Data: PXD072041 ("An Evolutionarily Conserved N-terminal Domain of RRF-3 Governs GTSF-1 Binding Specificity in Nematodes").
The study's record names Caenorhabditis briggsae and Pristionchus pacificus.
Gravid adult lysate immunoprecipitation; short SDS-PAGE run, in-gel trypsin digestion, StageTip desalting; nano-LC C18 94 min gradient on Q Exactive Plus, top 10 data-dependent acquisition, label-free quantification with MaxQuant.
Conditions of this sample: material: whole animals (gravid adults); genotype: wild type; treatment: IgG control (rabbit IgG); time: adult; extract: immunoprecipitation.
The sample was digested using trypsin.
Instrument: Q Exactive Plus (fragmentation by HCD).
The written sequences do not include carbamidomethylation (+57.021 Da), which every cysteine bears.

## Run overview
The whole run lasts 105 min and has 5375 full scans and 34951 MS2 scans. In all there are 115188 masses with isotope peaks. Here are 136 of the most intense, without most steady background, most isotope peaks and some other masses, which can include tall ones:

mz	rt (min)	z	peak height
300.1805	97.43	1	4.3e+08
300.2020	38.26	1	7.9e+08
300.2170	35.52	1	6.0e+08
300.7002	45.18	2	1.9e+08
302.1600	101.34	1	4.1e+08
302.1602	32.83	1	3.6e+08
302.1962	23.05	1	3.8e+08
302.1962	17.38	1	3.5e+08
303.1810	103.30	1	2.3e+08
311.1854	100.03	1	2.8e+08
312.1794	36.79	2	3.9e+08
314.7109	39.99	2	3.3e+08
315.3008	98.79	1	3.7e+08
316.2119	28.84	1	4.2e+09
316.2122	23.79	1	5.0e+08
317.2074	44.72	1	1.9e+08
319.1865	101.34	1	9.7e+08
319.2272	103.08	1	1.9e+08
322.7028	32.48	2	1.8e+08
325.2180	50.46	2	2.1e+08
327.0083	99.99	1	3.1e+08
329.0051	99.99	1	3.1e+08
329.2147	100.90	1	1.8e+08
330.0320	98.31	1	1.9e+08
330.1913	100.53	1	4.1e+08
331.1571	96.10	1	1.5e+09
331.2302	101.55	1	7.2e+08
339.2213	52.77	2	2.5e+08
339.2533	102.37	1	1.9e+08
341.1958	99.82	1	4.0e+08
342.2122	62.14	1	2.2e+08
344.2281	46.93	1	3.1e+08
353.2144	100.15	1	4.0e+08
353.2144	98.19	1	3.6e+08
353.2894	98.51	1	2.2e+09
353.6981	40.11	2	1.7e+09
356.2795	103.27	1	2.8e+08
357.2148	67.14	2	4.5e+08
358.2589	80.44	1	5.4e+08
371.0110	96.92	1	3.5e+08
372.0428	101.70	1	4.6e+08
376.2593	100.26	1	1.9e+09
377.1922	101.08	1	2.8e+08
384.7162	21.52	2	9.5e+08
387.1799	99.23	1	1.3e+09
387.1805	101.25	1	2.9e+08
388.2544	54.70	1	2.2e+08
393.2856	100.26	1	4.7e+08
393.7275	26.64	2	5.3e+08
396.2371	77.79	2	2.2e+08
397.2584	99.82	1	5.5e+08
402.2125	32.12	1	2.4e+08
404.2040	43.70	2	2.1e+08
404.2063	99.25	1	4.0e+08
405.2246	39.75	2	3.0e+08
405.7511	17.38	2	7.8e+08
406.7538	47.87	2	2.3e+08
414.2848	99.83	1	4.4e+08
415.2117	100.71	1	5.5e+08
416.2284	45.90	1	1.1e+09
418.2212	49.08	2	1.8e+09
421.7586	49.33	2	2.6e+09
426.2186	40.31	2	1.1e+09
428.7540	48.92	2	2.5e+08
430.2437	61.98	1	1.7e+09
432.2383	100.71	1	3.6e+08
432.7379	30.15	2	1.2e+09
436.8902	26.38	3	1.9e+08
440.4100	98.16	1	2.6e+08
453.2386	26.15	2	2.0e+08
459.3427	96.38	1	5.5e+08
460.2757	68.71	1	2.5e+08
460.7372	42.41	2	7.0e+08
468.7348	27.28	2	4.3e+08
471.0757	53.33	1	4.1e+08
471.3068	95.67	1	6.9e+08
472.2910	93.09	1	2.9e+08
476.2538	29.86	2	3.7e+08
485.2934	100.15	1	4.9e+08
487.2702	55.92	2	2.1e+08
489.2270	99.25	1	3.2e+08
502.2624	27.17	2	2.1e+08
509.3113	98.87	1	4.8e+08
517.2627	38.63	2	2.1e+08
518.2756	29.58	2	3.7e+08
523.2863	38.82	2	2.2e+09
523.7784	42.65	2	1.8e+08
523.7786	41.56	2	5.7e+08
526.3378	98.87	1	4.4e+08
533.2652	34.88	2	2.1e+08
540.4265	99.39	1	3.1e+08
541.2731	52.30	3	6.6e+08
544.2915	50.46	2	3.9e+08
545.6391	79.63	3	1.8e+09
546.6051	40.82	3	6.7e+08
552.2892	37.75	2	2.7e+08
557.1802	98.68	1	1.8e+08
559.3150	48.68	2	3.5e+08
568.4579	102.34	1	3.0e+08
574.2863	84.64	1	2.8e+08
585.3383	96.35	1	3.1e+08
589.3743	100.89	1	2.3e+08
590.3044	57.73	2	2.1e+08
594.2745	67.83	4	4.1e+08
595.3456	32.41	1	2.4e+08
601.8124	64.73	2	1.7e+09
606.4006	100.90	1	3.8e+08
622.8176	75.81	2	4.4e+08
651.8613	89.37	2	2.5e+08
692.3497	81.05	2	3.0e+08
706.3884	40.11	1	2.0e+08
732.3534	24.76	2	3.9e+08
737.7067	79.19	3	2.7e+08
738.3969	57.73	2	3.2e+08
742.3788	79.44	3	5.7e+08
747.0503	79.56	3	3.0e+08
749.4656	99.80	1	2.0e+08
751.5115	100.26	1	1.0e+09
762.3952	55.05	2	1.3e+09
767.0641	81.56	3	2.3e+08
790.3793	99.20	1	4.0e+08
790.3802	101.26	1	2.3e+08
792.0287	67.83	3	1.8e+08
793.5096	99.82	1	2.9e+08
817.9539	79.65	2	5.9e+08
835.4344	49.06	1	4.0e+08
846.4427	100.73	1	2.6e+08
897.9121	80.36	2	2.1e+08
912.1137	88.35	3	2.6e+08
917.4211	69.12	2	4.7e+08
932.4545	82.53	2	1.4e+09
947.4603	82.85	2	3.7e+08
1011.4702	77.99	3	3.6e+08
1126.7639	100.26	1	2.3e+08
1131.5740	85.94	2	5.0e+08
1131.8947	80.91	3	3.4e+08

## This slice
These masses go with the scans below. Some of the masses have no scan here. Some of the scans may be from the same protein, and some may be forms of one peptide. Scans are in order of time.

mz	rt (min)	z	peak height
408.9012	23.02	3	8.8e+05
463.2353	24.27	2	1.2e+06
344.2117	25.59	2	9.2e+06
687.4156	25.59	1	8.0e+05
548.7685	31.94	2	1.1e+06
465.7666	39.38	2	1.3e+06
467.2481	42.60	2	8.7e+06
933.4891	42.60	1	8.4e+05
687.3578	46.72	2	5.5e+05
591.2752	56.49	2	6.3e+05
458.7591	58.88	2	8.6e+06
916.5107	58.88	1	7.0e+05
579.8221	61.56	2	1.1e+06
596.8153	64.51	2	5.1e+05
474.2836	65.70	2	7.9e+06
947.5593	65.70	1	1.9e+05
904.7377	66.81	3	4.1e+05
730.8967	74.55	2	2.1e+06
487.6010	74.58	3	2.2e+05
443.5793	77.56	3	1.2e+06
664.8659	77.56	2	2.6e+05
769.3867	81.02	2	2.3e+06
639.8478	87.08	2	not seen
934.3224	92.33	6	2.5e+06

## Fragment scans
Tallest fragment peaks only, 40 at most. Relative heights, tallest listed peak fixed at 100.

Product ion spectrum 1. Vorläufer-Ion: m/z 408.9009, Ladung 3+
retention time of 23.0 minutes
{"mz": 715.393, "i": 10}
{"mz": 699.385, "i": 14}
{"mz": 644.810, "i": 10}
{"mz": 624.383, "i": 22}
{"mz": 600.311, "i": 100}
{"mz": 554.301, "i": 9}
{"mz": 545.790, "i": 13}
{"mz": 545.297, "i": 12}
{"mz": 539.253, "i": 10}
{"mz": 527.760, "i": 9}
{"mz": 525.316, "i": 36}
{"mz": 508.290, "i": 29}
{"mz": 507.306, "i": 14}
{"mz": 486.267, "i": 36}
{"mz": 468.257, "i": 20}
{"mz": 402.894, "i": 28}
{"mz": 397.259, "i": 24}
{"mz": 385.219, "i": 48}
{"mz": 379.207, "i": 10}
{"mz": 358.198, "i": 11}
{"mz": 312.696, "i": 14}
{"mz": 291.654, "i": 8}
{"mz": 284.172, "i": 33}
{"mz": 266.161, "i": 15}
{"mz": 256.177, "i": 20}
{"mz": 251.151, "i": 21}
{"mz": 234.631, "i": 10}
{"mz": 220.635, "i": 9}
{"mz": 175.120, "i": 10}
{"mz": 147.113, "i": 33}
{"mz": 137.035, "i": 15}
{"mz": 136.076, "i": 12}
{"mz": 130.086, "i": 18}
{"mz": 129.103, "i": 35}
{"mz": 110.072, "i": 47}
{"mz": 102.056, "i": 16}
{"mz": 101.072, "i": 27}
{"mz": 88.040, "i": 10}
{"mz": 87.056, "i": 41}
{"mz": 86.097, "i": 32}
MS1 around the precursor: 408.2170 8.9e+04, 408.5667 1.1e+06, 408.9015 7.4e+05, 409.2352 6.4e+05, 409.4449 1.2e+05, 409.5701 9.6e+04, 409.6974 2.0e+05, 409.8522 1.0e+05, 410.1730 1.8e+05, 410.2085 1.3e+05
Peptide: RVETNVQLHK selected as M+1 (confident, 99%)
Ions assigned: immonium L/I 86.10; immonium N 87.06; immonium Q 101.07; immonium E 102.06; immonium H 110.07; y1-H2O 129.10; y1-NH3 130.09; y1 147.11; b4-H2O^2 234.63; internal LH 251.15; b2 256.18; y2-H2O 266.16; y2 284.17; b5-H2O^2 291.65; y5^2 312.70; internal QLH 379.21; b3 385.22; y3 397.26; precursor-NH3^3 402.89; b4-H2O 468.26; b4 486.27; y4-H2O 507.31; y4-NH3 508.29; y4 525.32; b5 600.31; y5 624.38; b6 699.39

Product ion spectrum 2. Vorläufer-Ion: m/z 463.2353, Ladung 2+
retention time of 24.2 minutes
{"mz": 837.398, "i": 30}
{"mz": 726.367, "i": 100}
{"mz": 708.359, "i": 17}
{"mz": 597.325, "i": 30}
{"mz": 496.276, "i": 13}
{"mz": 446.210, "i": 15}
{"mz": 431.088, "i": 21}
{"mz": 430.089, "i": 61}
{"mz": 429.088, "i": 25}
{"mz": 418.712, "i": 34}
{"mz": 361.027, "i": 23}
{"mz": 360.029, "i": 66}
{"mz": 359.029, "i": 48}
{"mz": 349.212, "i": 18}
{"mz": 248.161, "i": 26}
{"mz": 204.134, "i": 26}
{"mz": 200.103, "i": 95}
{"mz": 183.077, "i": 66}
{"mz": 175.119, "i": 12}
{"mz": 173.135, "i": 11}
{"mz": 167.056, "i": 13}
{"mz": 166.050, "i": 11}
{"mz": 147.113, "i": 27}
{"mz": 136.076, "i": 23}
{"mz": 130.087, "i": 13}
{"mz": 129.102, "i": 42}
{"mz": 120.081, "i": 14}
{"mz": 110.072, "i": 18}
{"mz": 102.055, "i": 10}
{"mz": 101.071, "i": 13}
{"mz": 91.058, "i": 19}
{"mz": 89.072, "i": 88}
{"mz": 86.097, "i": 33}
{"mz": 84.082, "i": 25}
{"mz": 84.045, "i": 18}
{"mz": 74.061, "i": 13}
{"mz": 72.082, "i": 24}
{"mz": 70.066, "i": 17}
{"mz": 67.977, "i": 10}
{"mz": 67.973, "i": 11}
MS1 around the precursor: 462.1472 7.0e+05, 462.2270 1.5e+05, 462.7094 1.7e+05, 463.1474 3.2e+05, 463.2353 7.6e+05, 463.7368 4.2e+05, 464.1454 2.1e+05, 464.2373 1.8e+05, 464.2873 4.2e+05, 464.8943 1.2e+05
Peptide: AQETFTTK (confident, 99%)
Ions assigned: immonium T 74.06; immonium E-H2O 84.05; immonium K-NH3 84.08; immonium Q 101.07; immonium E 102.06; immonium F 120.08; y1-H2O 129.10; y1-NH3 130.09; y1 147.11; b2-NH3 183.08; b2 200.10; y2 248.16; y3 349.21; y7-H2O^2 418.71; y4 496.28; y5 597.33; y6-H2O 708.36; y6 726.37; y7-NH3 837.40

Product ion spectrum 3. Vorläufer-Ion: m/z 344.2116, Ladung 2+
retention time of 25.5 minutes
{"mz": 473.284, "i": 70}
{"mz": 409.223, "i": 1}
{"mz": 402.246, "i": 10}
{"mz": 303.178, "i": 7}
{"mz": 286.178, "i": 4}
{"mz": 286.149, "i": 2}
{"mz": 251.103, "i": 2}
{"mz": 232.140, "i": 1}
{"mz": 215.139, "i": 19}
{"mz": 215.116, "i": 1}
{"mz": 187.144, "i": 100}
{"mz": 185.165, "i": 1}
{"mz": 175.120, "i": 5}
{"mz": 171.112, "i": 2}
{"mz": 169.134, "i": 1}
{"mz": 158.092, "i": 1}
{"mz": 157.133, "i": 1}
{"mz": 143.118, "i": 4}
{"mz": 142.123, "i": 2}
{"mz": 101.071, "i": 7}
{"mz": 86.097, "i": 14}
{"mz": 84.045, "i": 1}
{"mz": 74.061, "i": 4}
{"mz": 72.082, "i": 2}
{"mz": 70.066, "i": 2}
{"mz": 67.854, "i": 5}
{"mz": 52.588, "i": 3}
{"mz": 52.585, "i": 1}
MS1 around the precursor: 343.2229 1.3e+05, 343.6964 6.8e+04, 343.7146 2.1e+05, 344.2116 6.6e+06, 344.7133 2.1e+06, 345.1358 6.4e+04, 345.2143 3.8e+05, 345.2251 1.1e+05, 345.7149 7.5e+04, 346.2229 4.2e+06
Peptide: TIAVAGR (probable, 90%); else TLAVAGR (unlikely, 10%)
I/L variants: identical fragment masses.
Ions assigned (first sequence): immonium V 72.08; a1 74.06; immonium L/I 86.10; internal AV-CO 143.12; y1-NH3 158.09; internal AV 171.11; y1 175.12; a2 187.14; y2-NH3 215.12; b2 215.14; y2 232.14; y3-NH3 286.15; b3 286.18; y3 303.18; y4 402.25; y5 473.28

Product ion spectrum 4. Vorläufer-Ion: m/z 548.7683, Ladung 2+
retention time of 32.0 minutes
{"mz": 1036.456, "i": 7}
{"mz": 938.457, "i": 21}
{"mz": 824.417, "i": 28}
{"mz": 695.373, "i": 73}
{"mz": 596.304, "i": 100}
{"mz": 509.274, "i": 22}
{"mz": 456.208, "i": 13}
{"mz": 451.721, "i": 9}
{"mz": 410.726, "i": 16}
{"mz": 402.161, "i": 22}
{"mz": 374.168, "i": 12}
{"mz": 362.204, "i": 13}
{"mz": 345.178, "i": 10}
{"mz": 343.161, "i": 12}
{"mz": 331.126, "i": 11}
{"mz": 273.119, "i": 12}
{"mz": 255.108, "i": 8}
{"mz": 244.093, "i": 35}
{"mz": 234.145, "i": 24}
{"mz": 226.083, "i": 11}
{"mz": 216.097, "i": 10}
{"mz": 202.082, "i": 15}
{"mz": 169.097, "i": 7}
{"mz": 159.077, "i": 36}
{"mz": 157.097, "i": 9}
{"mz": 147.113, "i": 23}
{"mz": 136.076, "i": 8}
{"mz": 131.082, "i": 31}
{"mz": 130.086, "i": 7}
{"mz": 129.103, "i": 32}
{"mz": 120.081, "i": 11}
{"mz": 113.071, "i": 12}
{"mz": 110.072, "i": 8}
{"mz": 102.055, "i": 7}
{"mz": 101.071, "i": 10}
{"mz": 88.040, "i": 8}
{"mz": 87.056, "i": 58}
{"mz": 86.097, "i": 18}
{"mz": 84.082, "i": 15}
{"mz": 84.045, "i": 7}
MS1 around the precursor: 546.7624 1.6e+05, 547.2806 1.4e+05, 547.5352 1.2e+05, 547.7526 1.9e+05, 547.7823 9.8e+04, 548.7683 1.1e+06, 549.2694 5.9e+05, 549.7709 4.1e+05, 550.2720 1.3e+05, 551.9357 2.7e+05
Peptide: ASNEVSFQSK (confident, 99%)
Ions assigned: immonium E-H2O 84.05; immonium K-NH3 84.08; immonium N 87.06; immonium Q 101.07; immonium E 102.06; immonium F 120.08; y1-H2O 129.10; y1-NH3 130.09; a2 131.08; y1 147.11; b2 159.08; internal SN 202.08; internal QS 216.10; internal NE-H2O 226.08; y2 234.15; internal NE 244.09; b3-H2O 255.11; b3 273.12; internal SNE 331.13; internal NEV 343.16; y3-NH3 345.18; y3 362.20; a4 374.17; b4 402.16; y4 509.27; y5 596.30; y6 695.37; y7 824.42; y8 938.46

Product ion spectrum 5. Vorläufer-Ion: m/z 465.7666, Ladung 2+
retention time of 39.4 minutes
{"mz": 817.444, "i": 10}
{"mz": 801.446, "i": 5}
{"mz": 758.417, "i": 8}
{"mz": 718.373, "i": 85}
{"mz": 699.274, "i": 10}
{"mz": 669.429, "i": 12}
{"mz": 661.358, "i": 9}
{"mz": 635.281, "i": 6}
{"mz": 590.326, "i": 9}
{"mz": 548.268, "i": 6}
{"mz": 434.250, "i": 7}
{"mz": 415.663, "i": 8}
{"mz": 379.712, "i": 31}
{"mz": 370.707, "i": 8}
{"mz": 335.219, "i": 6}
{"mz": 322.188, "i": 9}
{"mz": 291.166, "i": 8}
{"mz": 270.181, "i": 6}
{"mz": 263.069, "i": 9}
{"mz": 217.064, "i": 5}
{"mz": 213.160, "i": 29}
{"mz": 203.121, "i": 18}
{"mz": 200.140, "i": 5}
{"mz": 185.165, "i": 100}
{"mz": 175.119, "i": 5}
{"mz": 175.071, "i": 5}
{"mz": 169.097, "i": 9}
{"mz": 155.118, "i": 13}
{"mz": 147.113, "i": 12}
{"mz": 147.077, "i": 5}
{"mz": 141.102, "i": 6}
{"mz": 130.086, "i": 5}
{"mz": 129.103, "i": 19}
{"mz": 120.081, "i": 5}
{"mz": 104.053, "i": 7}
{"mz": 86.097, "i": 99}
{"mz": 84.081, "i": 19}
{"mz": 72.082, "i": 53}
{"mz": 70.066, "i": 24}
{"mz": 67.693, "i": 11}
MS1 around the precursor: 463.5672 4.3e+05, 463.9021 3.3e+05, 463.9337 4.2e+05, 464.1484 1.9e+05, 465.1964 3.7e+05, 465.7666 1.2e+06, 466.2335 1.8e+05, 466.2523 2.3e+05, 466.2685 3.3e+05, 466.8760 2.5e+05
Peptide: LVGLQESGK (confident, 99%)
Ions assigned: immonium V 72.08; immonium K-NH3 84.08; immonium L/I 86.10; y1-H2O 129.10; y1-NH3 130.09; y1 147.11; a2 185.17; b2 213.16; b3 270.18; y3 291.17; y5 548.27; y6 661.36; y7 718.37; y8 817.44

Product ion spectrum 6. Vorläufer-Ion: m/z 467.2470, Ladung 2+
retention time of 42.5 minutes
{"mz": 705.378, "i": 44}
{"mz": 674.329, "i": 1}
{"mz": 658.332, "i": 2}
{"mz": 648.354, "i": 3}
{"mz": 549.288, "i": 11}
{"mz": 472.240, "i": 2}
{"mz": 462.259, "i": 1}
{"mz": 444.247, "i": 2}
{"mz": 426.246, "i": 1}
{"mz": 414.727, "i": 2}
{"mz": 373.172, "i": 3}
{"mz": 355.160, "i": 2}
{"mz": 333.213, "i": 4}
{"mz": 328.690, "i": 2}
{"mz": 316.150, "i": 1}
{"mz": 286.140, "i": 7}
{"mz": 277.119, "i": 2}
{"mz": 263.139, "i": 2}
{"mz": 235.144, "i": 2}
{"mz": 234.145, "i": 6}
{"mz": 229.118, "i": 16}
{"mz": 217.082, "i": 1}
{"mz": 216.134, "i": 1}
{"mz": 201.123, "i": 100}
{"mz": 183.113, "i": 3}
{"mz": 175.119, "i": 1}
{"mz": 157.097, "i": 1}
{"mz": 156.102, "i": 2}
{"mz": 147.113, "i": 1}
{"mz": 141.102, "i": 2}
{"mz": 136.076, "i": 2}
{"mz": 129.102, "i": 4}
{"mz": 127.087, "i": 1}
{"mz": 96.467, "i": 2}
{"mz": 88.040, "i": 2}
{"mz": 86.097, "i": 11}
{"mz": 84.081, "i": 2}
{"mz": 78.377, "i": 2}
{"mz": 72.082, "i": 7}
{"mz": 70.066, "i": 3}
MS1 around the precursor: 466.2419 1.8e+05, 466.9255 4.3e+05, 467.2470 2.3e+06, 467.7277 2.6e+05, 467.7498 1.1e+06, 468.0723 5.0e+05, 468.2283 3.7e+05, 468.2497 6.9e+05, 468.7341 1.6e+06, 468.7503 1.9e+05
Peptide: DIGVSEVSK (confident, 99%)
Ions assigned: immonium V 72.08; immonium K-NH3 84.08; immonium L/I 86.10; a1 88.04; y1-H2O 129.10; y1 147.11; internal GV 157.10; a2 201.12; y2-H2O 216.13; internal SE 217.08; b2 229.12; y2 234.15; b3 286.14; internal VSE 316.15; y3 333.21; internal GVSE 373.17; y4-H2O 444.25; y4 462.26; b5 472.24; y5 549.29; y6 648.35; y7 705.38

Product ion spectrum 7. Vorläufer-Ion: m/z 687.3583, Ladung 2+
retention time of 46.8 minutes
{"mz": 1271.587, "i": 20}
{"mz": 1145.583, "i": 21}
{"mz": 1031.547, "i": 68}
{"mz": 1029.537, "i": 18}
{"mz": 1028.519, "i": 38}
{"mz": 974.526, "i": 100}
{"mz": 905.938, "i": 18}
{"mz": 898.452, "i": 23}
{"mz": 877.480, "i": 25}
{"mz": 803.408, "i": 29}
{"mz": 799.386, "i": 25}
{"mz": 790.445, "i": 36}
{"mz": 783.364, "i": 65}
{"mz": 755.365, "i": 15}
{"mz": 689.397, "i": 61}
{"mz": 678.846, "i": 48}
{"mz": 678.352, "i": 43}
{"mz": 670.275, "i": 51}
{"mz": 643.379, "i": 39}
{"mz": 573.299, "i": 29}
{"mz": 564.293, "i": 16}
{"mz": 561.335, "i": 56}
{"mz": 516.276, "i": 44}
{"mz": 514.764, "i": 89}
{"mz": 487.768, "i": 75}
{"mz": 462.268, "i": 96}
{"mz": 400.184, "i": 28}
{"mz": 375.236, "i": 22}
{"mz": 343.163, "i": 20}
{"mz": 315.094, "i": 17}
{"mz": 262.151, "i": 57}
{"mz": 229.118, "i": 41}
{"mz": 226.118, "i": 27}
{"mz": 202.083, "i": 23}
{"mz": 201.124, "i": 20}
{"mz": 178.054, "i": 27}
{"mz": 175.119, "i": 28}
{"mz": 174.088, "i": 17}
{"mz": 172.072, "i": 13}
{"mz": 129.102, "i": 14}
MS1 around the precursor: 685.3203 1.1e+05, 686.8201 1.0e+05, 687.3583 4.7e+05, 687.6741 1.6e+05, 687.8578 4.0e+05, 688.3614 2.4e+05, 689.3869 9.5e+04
Peptide: LDNGPSTQVSISR (confident, 99%)
Ions assigned: internal NG 172.07; y1 175.12; a2 201.12; b2 229.12; y2 262.15; b3 343.16; y3 375.24; b4 400.18; y4 462.27; y9^2 487.77; y10^2 516.28; y5 561.34; y11-H2O^2 564.29; y11^2 573.30; precursor-H2O^2 678.35; precursor-NH3^2 678.85; y6 689.40; y7 790.45; y8 877.48; y9 974.53; y10 1031.55; y11 1145.58

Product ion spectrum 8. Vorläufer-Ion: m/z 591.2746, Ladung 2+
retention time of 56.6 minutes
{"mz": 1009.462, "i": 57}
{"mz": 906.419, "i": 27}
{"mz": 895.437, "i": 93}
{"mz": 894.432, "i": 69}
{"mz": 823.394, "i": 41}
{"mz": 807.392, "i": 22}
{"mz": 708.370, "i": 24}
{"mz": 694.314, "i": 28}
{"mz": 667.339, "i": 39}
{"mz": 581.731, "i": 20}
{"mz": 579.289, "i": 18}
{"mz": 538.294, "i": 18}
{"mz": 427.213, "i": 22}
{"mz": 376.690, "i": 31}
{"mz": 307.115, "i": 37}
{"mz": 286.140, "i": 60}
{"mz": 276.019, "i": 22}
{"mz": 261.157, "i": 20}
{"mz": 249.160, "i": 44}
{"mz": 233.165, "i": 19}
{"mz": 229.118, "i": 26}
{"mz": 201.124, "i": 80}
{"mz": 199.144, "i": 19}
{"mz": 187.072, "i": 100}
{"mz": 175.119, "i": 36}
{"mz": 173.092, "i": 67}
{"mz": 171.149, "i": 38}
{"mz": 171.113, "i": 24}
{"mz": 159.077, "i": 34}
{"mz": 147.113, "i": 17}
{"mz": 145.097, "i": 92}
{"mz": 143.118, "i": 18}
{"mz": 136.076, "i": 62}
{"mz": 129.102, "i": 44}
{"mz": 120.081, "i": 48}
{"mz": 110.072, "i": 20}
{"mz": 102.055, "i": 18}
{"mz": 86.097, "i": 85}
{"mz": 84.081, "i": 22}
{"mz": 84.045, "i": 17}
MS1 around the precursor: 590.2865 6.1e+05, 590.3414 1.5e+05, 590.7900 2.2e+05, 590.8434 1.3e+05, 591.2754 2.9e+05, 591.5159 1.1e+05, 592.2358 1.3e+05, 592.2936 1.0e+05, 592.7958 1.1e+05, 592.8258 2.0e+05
Peptide: TASDLDAFGER (confident, 98%)
Ions assigned: immonium E-H2O 84.05; immonium L/I 86.10; immonium E 102.06; immonium F 120.08; a2 145.10; b2 173.09; y1 175.12; y5 579.29; y6 694.31; y7 807.39; y9 1009.46

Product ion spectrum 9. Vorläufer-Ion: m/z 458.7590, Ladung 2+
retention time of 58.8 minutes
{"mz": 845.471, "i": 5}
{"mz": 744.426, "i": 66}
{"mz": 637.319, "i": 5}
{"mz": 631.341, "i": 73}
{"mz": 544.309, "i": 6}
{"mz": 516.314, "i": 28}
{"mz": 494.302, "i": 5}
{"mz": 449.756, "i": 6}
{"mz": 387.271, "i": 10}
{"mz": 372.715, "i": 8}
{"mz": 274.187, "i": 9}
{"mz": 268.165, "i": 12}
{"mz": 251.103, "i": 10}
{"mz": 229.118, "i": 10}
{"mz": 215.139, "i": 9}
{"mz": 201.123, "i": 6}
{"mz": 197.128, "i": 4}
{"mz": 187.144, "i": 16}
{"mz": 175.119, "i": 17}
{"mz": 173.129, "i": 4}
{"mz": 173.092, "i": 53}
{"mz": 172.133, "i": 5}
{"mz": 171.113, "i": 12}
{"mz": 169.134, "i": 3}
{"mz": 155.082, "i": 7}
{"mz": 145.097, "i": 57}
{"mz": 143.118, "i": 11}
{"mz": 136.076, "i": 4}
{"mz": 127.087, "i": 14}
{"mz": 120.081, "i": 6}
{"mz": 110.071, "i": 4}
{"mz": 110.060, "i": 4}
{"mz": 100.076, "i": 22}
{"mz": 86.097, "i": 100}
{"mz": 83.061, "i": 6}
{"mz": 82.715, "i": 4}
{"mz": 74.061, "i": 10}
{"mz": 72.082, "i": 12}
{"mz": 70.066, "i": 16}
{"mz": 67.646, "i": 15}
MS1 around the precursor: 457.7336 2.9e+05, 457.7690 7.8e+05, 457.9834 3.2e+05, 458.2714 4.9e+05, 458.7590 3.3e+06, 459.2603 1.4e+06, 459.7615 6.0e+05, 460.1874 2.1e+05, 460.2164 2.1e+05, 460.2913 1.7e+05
Peptide: ATLDEIVR (confident, 99%)
Ions assigned: immonium V 72.08; immonium T 74.06; immonium L/I 86.10; a2 145.10; b2-H2O 155.08; b2 173.09; y1 175.12; internal TL-CO 187.14; internal TL-H2O 197.13; internal LD-CO 201.12; internal TL 215.14; internal LD 229.12; b3-H2O 268.17; y2 274.19; y6^2 372.72; y3 387.27; precursor-H2O^2 449.76; y4 516.31; y5 631.34; y6 744.43; y7 845.47

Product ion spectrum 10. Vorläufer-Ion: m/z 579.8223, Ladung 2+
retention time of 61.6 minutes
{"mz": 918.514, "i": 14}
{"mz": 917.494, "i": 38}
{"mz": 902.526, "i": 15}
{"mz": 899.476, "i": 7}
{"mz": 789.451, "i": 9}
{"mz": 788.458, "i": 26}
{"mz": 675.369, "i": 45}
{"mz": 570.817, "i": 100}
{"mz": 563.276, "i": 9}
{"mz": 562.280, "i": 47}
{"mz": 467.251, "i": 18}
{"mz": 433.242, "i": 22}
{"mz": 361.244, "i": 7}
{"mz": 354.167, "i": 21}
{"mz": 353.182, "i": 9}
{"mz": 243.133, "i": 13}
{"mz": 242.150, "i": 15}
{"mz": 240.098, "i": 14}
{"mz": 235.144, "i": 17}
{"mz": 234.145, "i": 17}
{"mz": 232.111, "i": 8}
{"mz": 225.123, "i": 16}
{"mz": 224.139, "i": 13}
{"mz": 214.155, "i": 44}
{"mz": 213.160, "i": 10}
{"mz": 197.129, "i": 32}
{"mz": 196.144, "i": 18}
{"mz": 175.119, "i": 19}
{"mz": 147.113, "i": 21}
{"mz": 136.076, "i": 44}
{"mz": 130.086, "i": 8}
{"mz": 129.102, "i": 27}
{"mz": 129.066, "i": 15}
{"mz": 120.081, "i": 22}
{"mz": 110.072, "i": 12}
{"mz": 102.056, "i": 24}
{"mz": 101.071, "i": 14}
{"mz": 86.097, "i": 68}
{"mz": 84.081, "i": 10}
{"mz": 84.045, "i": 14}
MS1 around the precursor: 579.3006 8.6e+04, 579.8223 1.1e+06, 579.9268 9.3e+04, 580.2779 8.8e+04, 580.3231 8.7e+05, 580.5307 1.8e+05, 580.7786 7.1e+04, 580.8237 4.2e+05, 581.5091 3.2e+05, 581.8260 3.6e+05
Peptide: QIELLEAQSK (confident, 99%)
Ions assigned: immonium E-H2O 84.05; immonium K-NH3 84.08; immonium L/I 86.10; a1 101.07; immonium E 102.06; y1-H2O 129.10; y1-NH3 130.09; y1 147.11; a2 214.16; b2-H2O 224.14; b2-NH3 225.12; y2 234.15; b2 242.15; internal IE 243.13; b3-H2O 353.18; b3-NH3 354.17; y4 433.24; b4-NH3 467.25; y5 562.28; precursor-H2O^2 570.82; y6 675.37; y7 788.46; y8-H2O 899.48; y8 917.49

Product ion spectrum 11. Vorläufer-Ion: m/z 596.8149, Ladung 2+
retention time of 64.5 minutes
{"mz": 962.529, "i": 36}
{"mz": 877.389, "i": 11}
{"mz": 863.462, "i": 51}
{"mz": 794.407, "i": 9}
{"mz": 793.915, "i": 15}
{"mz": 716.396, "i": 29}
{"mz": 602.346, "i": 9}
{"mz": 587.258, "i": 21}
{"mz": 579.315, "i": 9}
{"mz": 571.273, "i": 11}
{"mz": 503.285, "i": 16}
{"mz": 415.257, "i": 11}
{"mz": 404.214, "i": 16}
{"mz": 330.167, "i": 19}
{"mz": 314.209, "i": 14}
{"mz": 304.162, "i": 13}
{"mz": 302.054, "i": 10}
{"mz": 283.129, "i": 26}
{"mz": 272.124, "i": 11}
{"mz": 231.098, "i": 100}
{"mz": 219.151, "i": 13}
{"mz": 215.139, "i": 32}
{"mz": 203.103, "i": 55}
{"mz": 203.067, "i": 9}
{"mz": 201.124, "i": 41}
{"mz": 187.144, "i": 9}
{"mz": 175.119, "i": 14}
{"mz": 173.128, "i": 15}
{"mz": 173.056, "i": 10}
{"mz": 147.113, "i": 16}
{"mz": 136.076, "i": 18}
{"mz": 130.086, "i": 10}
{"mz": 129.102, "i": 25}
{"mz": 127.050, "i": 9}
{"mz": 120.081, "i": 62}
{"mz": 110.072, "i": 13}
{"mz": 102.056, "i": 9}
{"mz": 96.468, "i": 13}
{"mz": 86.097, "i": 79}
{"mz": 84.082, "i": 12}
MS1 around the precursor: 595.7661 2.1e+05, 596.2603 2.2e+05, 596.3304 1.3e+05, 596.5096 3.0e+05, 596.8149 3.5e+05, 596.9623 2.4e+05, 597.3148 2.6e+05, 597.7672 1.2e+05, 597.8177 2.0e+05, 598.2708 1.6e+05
Peptide: TEVFNVVGAEK (confident, 99%)
Ions assigned: immonium K-NH3 84.08; immonium E 102.06; immonium F 120.08; y1-H2O 129.10; y1-NH3 130.09; y1 147.11; a2 203.10; b2 231.10; b3 330.17; y4 404.21; y5 503.29; y6 602.35; y7 716.40; y8 863.46; y9 962.53

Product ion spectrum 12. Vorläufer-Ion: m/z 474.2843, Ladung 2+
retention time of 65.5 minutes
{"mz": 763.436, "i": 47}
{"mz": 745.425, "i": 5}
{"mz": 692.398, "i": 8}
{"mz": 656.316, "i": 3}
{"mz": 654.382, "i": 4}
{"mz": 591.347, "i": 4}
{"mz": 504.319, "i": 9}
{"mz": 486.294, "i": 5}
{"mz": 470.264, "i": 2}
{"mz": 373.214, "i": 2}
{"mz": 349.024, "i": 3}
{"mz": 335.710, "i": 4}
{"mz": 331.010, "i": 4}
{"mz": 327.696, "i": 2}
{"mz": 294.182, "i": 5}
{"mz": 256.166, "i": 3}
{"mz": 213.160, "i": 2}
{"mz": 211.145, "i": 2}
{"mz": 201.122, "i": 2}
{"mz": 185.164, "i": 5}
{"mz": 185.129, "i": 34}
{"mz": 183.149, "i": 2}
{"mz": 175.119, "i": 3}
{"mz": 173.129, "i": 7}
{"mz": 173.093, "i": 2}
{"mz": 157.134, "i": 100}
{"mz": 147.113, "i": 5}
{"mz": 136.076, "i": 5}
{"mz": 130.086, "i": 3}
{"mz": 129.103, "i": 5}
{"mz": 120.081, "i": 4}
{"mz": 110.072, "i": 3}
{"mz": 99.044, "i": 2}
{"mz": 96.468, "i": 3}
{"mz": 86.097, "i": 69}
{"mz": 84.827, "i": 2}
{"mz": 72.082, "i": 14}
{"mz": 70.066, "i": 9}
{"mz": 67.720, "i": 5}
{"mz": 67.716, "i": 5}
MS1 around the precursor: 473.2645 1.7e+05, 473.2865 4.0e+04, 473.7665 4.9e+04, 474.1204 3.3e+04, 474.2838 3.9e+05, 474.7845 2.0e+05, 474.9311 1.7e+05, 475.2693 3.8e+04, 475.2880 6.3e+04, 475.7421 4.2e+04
Peptide: AIATSPLFK (probable, 85%)
Ions assigned: immonium P 70.07; immonium L/I 86.10; immonium F 120.08; y1-H2O 129.10; y1-NH3 130.09; y1 147.11; a2 157.13; internal AT 173.09; internal PL-CO 183.15; b2 185.13; internal PL 211.15; b3 256.17; y2 294.18; y7-H2O^2 373.21; y4 504.32; y5 591.35; b7 654.38; y6 692.40; y7-H2O 745.43; y7 763.44

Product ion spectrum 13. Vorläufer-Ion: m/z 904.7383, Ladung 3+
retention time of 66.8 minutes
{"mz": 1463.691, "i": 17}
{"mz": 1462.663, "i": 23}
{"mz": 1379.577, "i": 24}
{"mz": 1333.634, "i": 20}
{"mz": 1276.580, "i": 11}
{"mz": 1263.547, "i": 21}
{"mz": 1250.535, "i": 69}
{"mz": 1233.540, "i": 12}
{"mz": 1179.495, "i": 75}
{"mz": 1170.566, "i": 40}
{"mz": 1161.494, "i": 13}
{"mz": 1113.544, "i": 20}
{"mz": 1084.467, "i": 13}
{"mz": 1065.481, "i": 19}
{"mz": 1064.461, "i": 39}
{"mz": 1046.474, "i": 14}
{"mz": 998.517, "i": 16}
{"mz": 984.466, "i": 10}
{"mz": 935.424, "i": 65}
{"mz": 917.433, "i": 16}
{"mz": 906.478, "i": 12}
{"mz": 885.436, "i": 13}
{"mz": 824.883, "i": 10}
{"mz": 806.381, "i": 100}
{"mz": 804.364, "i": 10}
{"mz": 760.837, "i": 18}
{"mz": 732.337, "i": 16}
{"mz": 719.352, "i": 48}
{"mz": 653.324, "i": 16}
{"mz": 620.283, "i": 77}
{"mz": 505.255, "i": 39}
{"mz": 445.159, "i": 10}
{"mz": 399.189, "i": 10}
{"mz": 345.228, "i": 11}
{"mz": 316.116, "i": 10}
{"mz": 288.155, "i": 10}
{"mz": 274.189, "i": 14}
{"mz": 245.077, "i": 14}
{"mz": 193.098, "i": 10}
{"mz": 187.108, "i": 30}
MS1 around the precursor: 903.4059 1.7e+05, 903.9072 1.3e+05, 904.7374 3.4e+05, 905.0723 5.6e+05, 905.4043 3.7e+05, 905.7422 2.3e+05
Peptide: SVTEKPENLDGYEADEESVDCAVR (confident, 99%)
Ions assigned: b2 187.11; internal DE 245.08; y2 274.19; b3 288.16; internal EAD 316.12; y3 345.23; b4-H2O 399.19; internal EADE 445.16; y4 505.26; y5 620.28; y6 719.35; y7 806.38; b15^2 824.88; b8 885.44; y8 935.42; b9 998.52; y9-H2O 1046.47; y9 1064.46; y19^2 1084.47; b10 1113.54; y10-H2O 1161.49; b11 1170.57; y10 1179.50; y11 1250.54; y22^2 1263.55; b12 1333.63; y12 1379.58; b13 1462.66

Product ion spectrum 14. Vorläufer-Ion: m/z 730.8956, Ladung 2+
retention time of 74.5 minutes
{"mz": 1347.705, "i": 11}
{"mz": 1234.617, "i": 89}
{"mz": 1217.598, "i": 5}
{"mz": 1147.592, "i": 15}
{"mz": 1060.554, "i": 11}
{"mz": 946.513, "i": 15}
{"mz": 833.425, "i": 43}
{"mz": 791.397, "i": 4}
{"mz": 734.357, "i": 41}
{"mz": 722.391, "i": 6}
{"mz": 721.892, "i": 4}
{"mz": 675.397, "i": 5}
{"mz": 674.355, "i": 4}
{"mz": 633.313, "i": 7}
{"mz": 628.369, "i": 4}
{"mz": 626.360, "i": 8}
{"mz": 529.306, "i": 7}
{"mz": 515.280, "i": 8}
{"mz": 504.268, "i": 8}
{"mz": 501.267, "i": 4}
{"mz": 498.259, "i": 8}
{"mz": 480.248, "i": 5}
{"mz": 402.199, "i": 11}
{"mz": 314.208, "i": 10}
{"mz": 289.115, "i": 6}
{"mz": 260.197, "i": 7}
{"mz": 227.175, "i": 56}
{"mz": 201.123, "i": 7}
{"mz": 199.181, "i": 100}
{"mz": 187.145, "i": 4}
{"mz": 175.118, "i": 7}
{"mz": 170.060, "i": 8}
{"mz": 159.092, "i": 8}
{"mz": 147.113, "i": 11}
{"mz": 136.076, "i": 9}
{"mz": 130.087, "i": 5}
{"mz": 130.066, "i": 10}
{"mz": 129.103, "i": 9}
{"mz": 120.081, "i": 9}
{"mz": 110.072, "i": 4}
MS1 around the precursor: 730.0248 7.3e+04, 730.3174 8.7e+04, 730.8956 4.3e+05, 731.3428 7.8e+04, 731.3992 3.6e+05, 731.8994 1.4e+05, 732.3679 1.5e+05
Peptide: ILSSNLVTEDELK (confident, 99%)
Ions assigned: y1-H2O 129.10; y1-NH3 130.09; y1 147.11; a2 199.18; internal LS 201.12; b2 227.18; y2 260.20; internal SSN 289.12; b3 314.21; internal LSSN 402.20; b5-NH3 498.26; y4 504.27; b5 515.28; b6 628.37; y5 633.31; y12^2 674.36; precursor-H2O^2 721.89; precursor-H2O^2+i 722.39; y6 734.36; y7 833.43; y8 946.51; y9 1060.55; y10 1147.59; y11-NH3 1217.60; y11 1234.62; y12 1347.71

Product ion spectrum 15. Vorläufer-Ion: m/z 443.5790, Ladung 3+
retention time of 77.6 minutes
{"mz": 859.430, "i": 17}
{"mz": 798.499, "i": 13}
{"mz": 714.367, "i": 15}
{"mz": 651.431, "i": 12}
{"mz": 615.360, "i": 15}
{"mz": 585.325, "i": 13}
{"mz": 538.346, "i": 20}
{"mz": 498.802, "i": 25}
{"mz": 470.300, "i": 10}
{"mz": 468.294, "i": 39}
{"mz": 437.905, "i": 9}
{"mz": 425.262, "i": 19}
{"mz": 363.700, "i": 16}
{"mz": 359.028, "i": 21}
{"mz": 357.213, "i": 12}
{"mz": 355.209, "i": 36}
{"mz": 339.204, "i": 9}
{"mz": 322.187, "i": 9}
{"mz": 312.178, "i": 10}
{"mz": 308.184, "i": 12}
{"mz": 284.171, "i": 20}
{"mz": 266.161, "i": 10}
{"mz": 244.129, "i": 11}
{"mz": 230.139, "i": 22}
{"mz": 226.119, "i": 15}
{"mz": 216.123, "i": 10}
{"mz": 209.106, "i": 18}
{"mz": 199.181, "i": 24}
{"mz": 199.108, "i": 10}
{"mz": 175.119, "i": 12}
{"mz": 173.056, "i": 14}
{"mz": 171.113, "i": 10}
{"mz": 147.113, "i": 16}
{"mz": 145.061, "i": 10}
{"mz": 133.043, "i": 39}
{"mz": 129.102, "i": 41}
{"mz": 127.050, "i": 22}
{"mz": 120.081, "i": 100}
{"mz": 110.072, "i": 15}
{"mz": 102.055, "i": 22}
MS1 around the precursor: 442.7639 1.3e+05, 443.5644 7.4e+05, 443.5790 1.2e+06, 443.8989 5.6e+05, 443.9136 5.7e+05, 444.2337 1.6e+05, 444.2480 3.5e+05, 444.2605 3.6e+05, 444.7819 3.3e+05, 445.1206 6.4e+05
Peptide: DKLIDEFLAHK (confident, 99%)
Ions assigned: immonium E 102.06; immonium H 110.07; immonium F 120.08; y1-H2O 129.10; y1 147.11; b2-H2O 226.12; b2 244.13; y2-H2O 266.16; y2 284.17; y5^2 308.18; internal LAH 322.19; b3-H2O 339.20; y3 355.21; b3 357.21; y6-H2O^2 363.70; precursor-NH3^3 437.91; y4 468.29; b4 470.30; b5 585.33; y5 615.36; b6 714.37; y7 859.43

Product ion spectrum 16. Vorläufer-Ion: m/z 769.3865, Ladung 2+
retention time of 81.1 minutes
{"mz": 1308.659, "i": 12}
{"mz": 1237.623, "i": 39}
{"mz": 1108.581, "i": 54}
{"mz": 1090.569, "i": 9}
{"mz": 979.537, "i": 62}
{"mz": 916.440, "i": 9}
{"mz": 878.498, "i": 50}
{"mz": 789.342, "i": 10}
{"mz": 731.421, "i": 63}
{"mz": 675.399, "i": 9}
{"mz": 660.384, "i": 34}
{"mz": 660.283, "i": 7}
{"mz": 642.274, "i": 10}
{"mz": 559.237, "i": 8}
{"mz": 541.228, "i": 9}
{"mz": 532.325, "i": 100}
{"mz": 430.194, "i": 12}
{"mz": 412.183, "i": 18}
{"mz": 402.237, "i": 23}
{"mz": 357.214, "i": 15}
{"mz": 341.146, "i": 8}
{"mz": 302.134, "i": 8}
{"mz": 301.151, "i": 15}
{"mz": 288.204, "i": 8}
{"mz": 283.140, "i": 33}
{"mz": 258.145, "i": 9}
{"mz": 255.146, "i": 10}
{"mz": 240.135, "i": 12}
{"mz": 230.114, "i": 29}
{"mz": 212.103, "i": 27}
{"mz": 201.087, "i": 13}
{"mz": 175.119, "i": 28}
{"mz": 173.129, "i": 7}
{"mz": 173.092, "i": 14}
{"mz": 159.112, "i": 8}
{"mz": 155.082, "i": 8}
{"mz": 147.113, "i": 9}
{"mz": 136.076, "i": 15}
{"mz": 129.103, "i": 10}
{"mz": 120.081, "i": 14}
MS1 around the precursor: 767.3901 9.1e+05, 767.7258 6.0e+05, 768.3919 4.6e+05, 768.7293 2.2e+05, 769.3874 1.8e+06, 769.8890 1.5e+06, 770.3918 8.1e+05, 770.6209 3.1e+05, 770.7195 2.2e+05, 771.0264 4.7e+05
Peptide: GATAEETFAQPFLR (confident, 99%)
Ions assigned: immonium F 120.08; internal AT-H2O 155.08; internal AT 173.09; y1 175.12; internal AE 201.09; b3-H2O 212.10; b3 230.11; b4-H2O 283.14; y2 288.20; b4 301.15; internal TAE 302.13; b5-H2O 412.18; b5 430.19; y4 532.33; b6-H2O 541.23; b6 559.24; b7-H2O 642.27; b7 660.28; y5 660.38; y6 731.42; b8-H2O 789.34; y7 878.50; y8 979.54; y9-H2O 1090.57; y9 1108.58; y10 1237.62; y11 1308.66

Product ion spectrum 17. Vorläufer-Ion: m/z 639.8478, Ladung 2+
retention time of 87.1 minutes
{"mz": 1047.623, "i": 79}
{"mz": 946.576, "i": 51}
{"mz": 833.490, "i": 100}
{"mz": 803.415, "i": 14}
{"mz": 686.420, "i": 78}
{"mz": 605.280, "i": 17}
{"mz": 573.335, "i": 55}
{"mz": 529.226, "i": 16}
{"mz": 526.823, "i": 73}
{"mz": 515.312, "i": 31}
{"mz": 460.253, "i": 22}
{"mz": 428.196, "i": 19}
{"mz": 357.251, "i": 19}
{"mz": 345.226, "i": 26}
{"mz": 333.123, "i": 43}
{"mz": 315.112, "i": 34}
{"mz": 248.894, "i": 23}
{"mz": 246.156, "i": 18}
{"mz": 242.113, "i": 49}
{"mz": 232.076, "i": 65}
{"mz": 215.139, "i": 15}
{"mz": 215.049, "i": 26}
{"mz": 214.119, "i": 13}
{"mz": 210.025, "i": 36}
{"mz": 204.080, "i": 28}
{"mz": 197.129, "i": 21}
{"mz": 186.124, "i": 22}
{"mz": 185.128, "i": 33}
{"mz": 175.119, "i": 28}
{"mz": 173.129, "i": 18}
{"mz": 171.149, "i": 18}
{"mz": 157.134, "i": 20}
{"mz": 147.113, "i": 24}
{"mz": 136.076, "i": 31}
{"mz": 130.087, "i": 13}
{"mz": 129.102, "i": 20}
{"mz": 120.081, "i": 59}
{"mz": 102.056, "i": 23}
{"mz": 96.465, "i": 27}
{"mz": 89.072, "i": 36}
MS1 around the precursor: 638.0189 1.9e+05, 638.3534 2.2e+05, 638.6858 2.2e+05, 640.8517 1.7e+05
Peptide: ACTLFLLDVAR (confident, 99%)
Ions assigned: immonium F 120.08; y1 175.12; internal TL-H2O 197.13; a2 204.08; internal TL 215.14; b2 232.08; y2 246.16; b3-H2O 315.11; b3 333.12; y3 345.23; b4-H2O 428.20; y4 460.25; y9-H2O^2 515.31; y5 573.34; y6 686.42; y7 833.49; y8 946.58; y9 1047.62

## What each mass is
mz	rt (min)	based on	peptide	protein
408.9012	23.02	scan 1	RVETNVQLHK selected as M+1	Ifg-1 (A0A2A6B877)
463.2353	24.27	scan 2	AQETFTTK	Ifg-1 (A0A2A6B877)
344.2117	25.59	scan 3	TIAVAGR	Sacchrp_dh_NADP domain-containing protein (A0A2A6CRN5)
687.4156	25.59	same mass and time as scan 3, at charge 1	TIAVAGR	Sacchrp_dh_NADP domain-containing protein (A0A2A6CRN5)
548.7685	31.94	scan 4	ASNEVSFQSK	Pyruvate dehydrogenase E1 component subunit alpha (A0A8R1YJX7)
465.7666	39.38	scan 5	LVGLQESGK	Ras-related protein Rab-30 (A0A2A6BR29)
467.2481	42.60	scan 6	DIGVSEVSK	Sacchrp_dh_NADP domain-containing protein (A0A2A6CRN5)
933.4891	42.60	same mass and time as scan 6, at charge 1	DIGVSEVSK	Sacchrp_dh_NADP domain-containing protein (A0A2A6CRN5)
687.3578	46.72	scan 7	LDNGPSTQVSISR	Pyruvate dehydrogenase E1 component subunit alpha (A0A8R1YJX7)
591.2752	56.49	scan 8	TASDLDAFGER	Ras-related protein Rab-30 (A0A2A6BR29)
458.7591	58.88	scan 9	ATLDEIVR	Sacchrp_dh_NADP domain-containing protein (A0A2A6CRN5)
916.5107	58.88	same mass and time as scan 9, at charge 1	ATLDEIVR	Sacchrp_dh_NADP domain-containing protein (A0A2A6CRN5)
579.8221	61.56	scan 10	QIELLEAQSK	Ifg-1 (A0A2A6B877)
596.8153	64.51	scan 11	TEVFNVVGAEK	Ifg-1 (A0A2A6B877)
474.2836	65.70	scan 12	AIATSPLFK	Sacchrp_dh_NADP domain-containing protein (A0A2A6CRN5)
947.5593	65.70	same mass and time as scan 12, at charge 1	AIATSPLFK	Sacchrp_dh_NADP domain-containing protein (A0A2A6CRN5)
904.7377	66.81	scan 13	SVTEKPENLDGYEADEESVDCAVR	Ifg-1 (A0A2A6B877)
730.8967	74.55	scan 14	ILSSNLVTEDELK	Pyruvate dehydrogenase E1 component subunit alpha (A0A8R1YJX7)
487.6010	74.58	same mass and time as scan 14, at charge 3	ILSSNLVTEDELK	Pyruvate dehydrogenase E1 component subunit alpha (A0A8R1YJX7)
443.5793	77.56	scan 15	DKLIDEFLAHK	Ifg-1 (A0A2A6B877)
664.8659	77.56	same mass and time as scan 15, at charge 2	DKLIDEFLAHK	Ifg-1 (A0A2A6B877)
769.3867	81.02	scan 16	GATAEETFAQPFLR	Pyruvate dehydrogenase E1 component subunit alpha (A0A8R1YJX7)
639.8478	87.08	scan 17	ACTLFLLDVAR	Ras-related protein Rab-30 (A0A2A6BR29)
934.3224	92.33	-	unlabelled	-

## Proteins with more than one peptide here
- Scans 1, 2, 10, 11, 13 and 15: 6 peptides of Ifg-1 (WBGene00117666, A0A2A6B877, Pristionchus pacificus). These scans cover residues 772-781, 822-832, 889-896, 922-931, 967-990 and 1297-1307 of its 1503 residues.
- Scans 3, 6, 9 and 12: 4 peptides of Sacchrp_dh_NADP domain-containing protein (WBGene00205775, A0A2A6CRN5, Pristionchus pacificus). These scans cover residues 39-47, 50-56 and 63-79 of its 440 residues.
- Scans 4, 7, 14 and 16: 4 peptides of Pyruvate dehydrogenase E1 component subunit alpha (WBGene00112315, A0A8R1YJX7, Pristionchus pacificus). These scans cover residues 18-27, 34-46, 312-324 and 367-380 of its 391 residues.
- Scans 5, 8 and 17: 3 peptides of Ras-related protein Rab-30 (WBGene00092047, A0A2A6BR29, Pristionchus pacificus). These scans cover residues 302-312 and 619-638 of its 851 residues.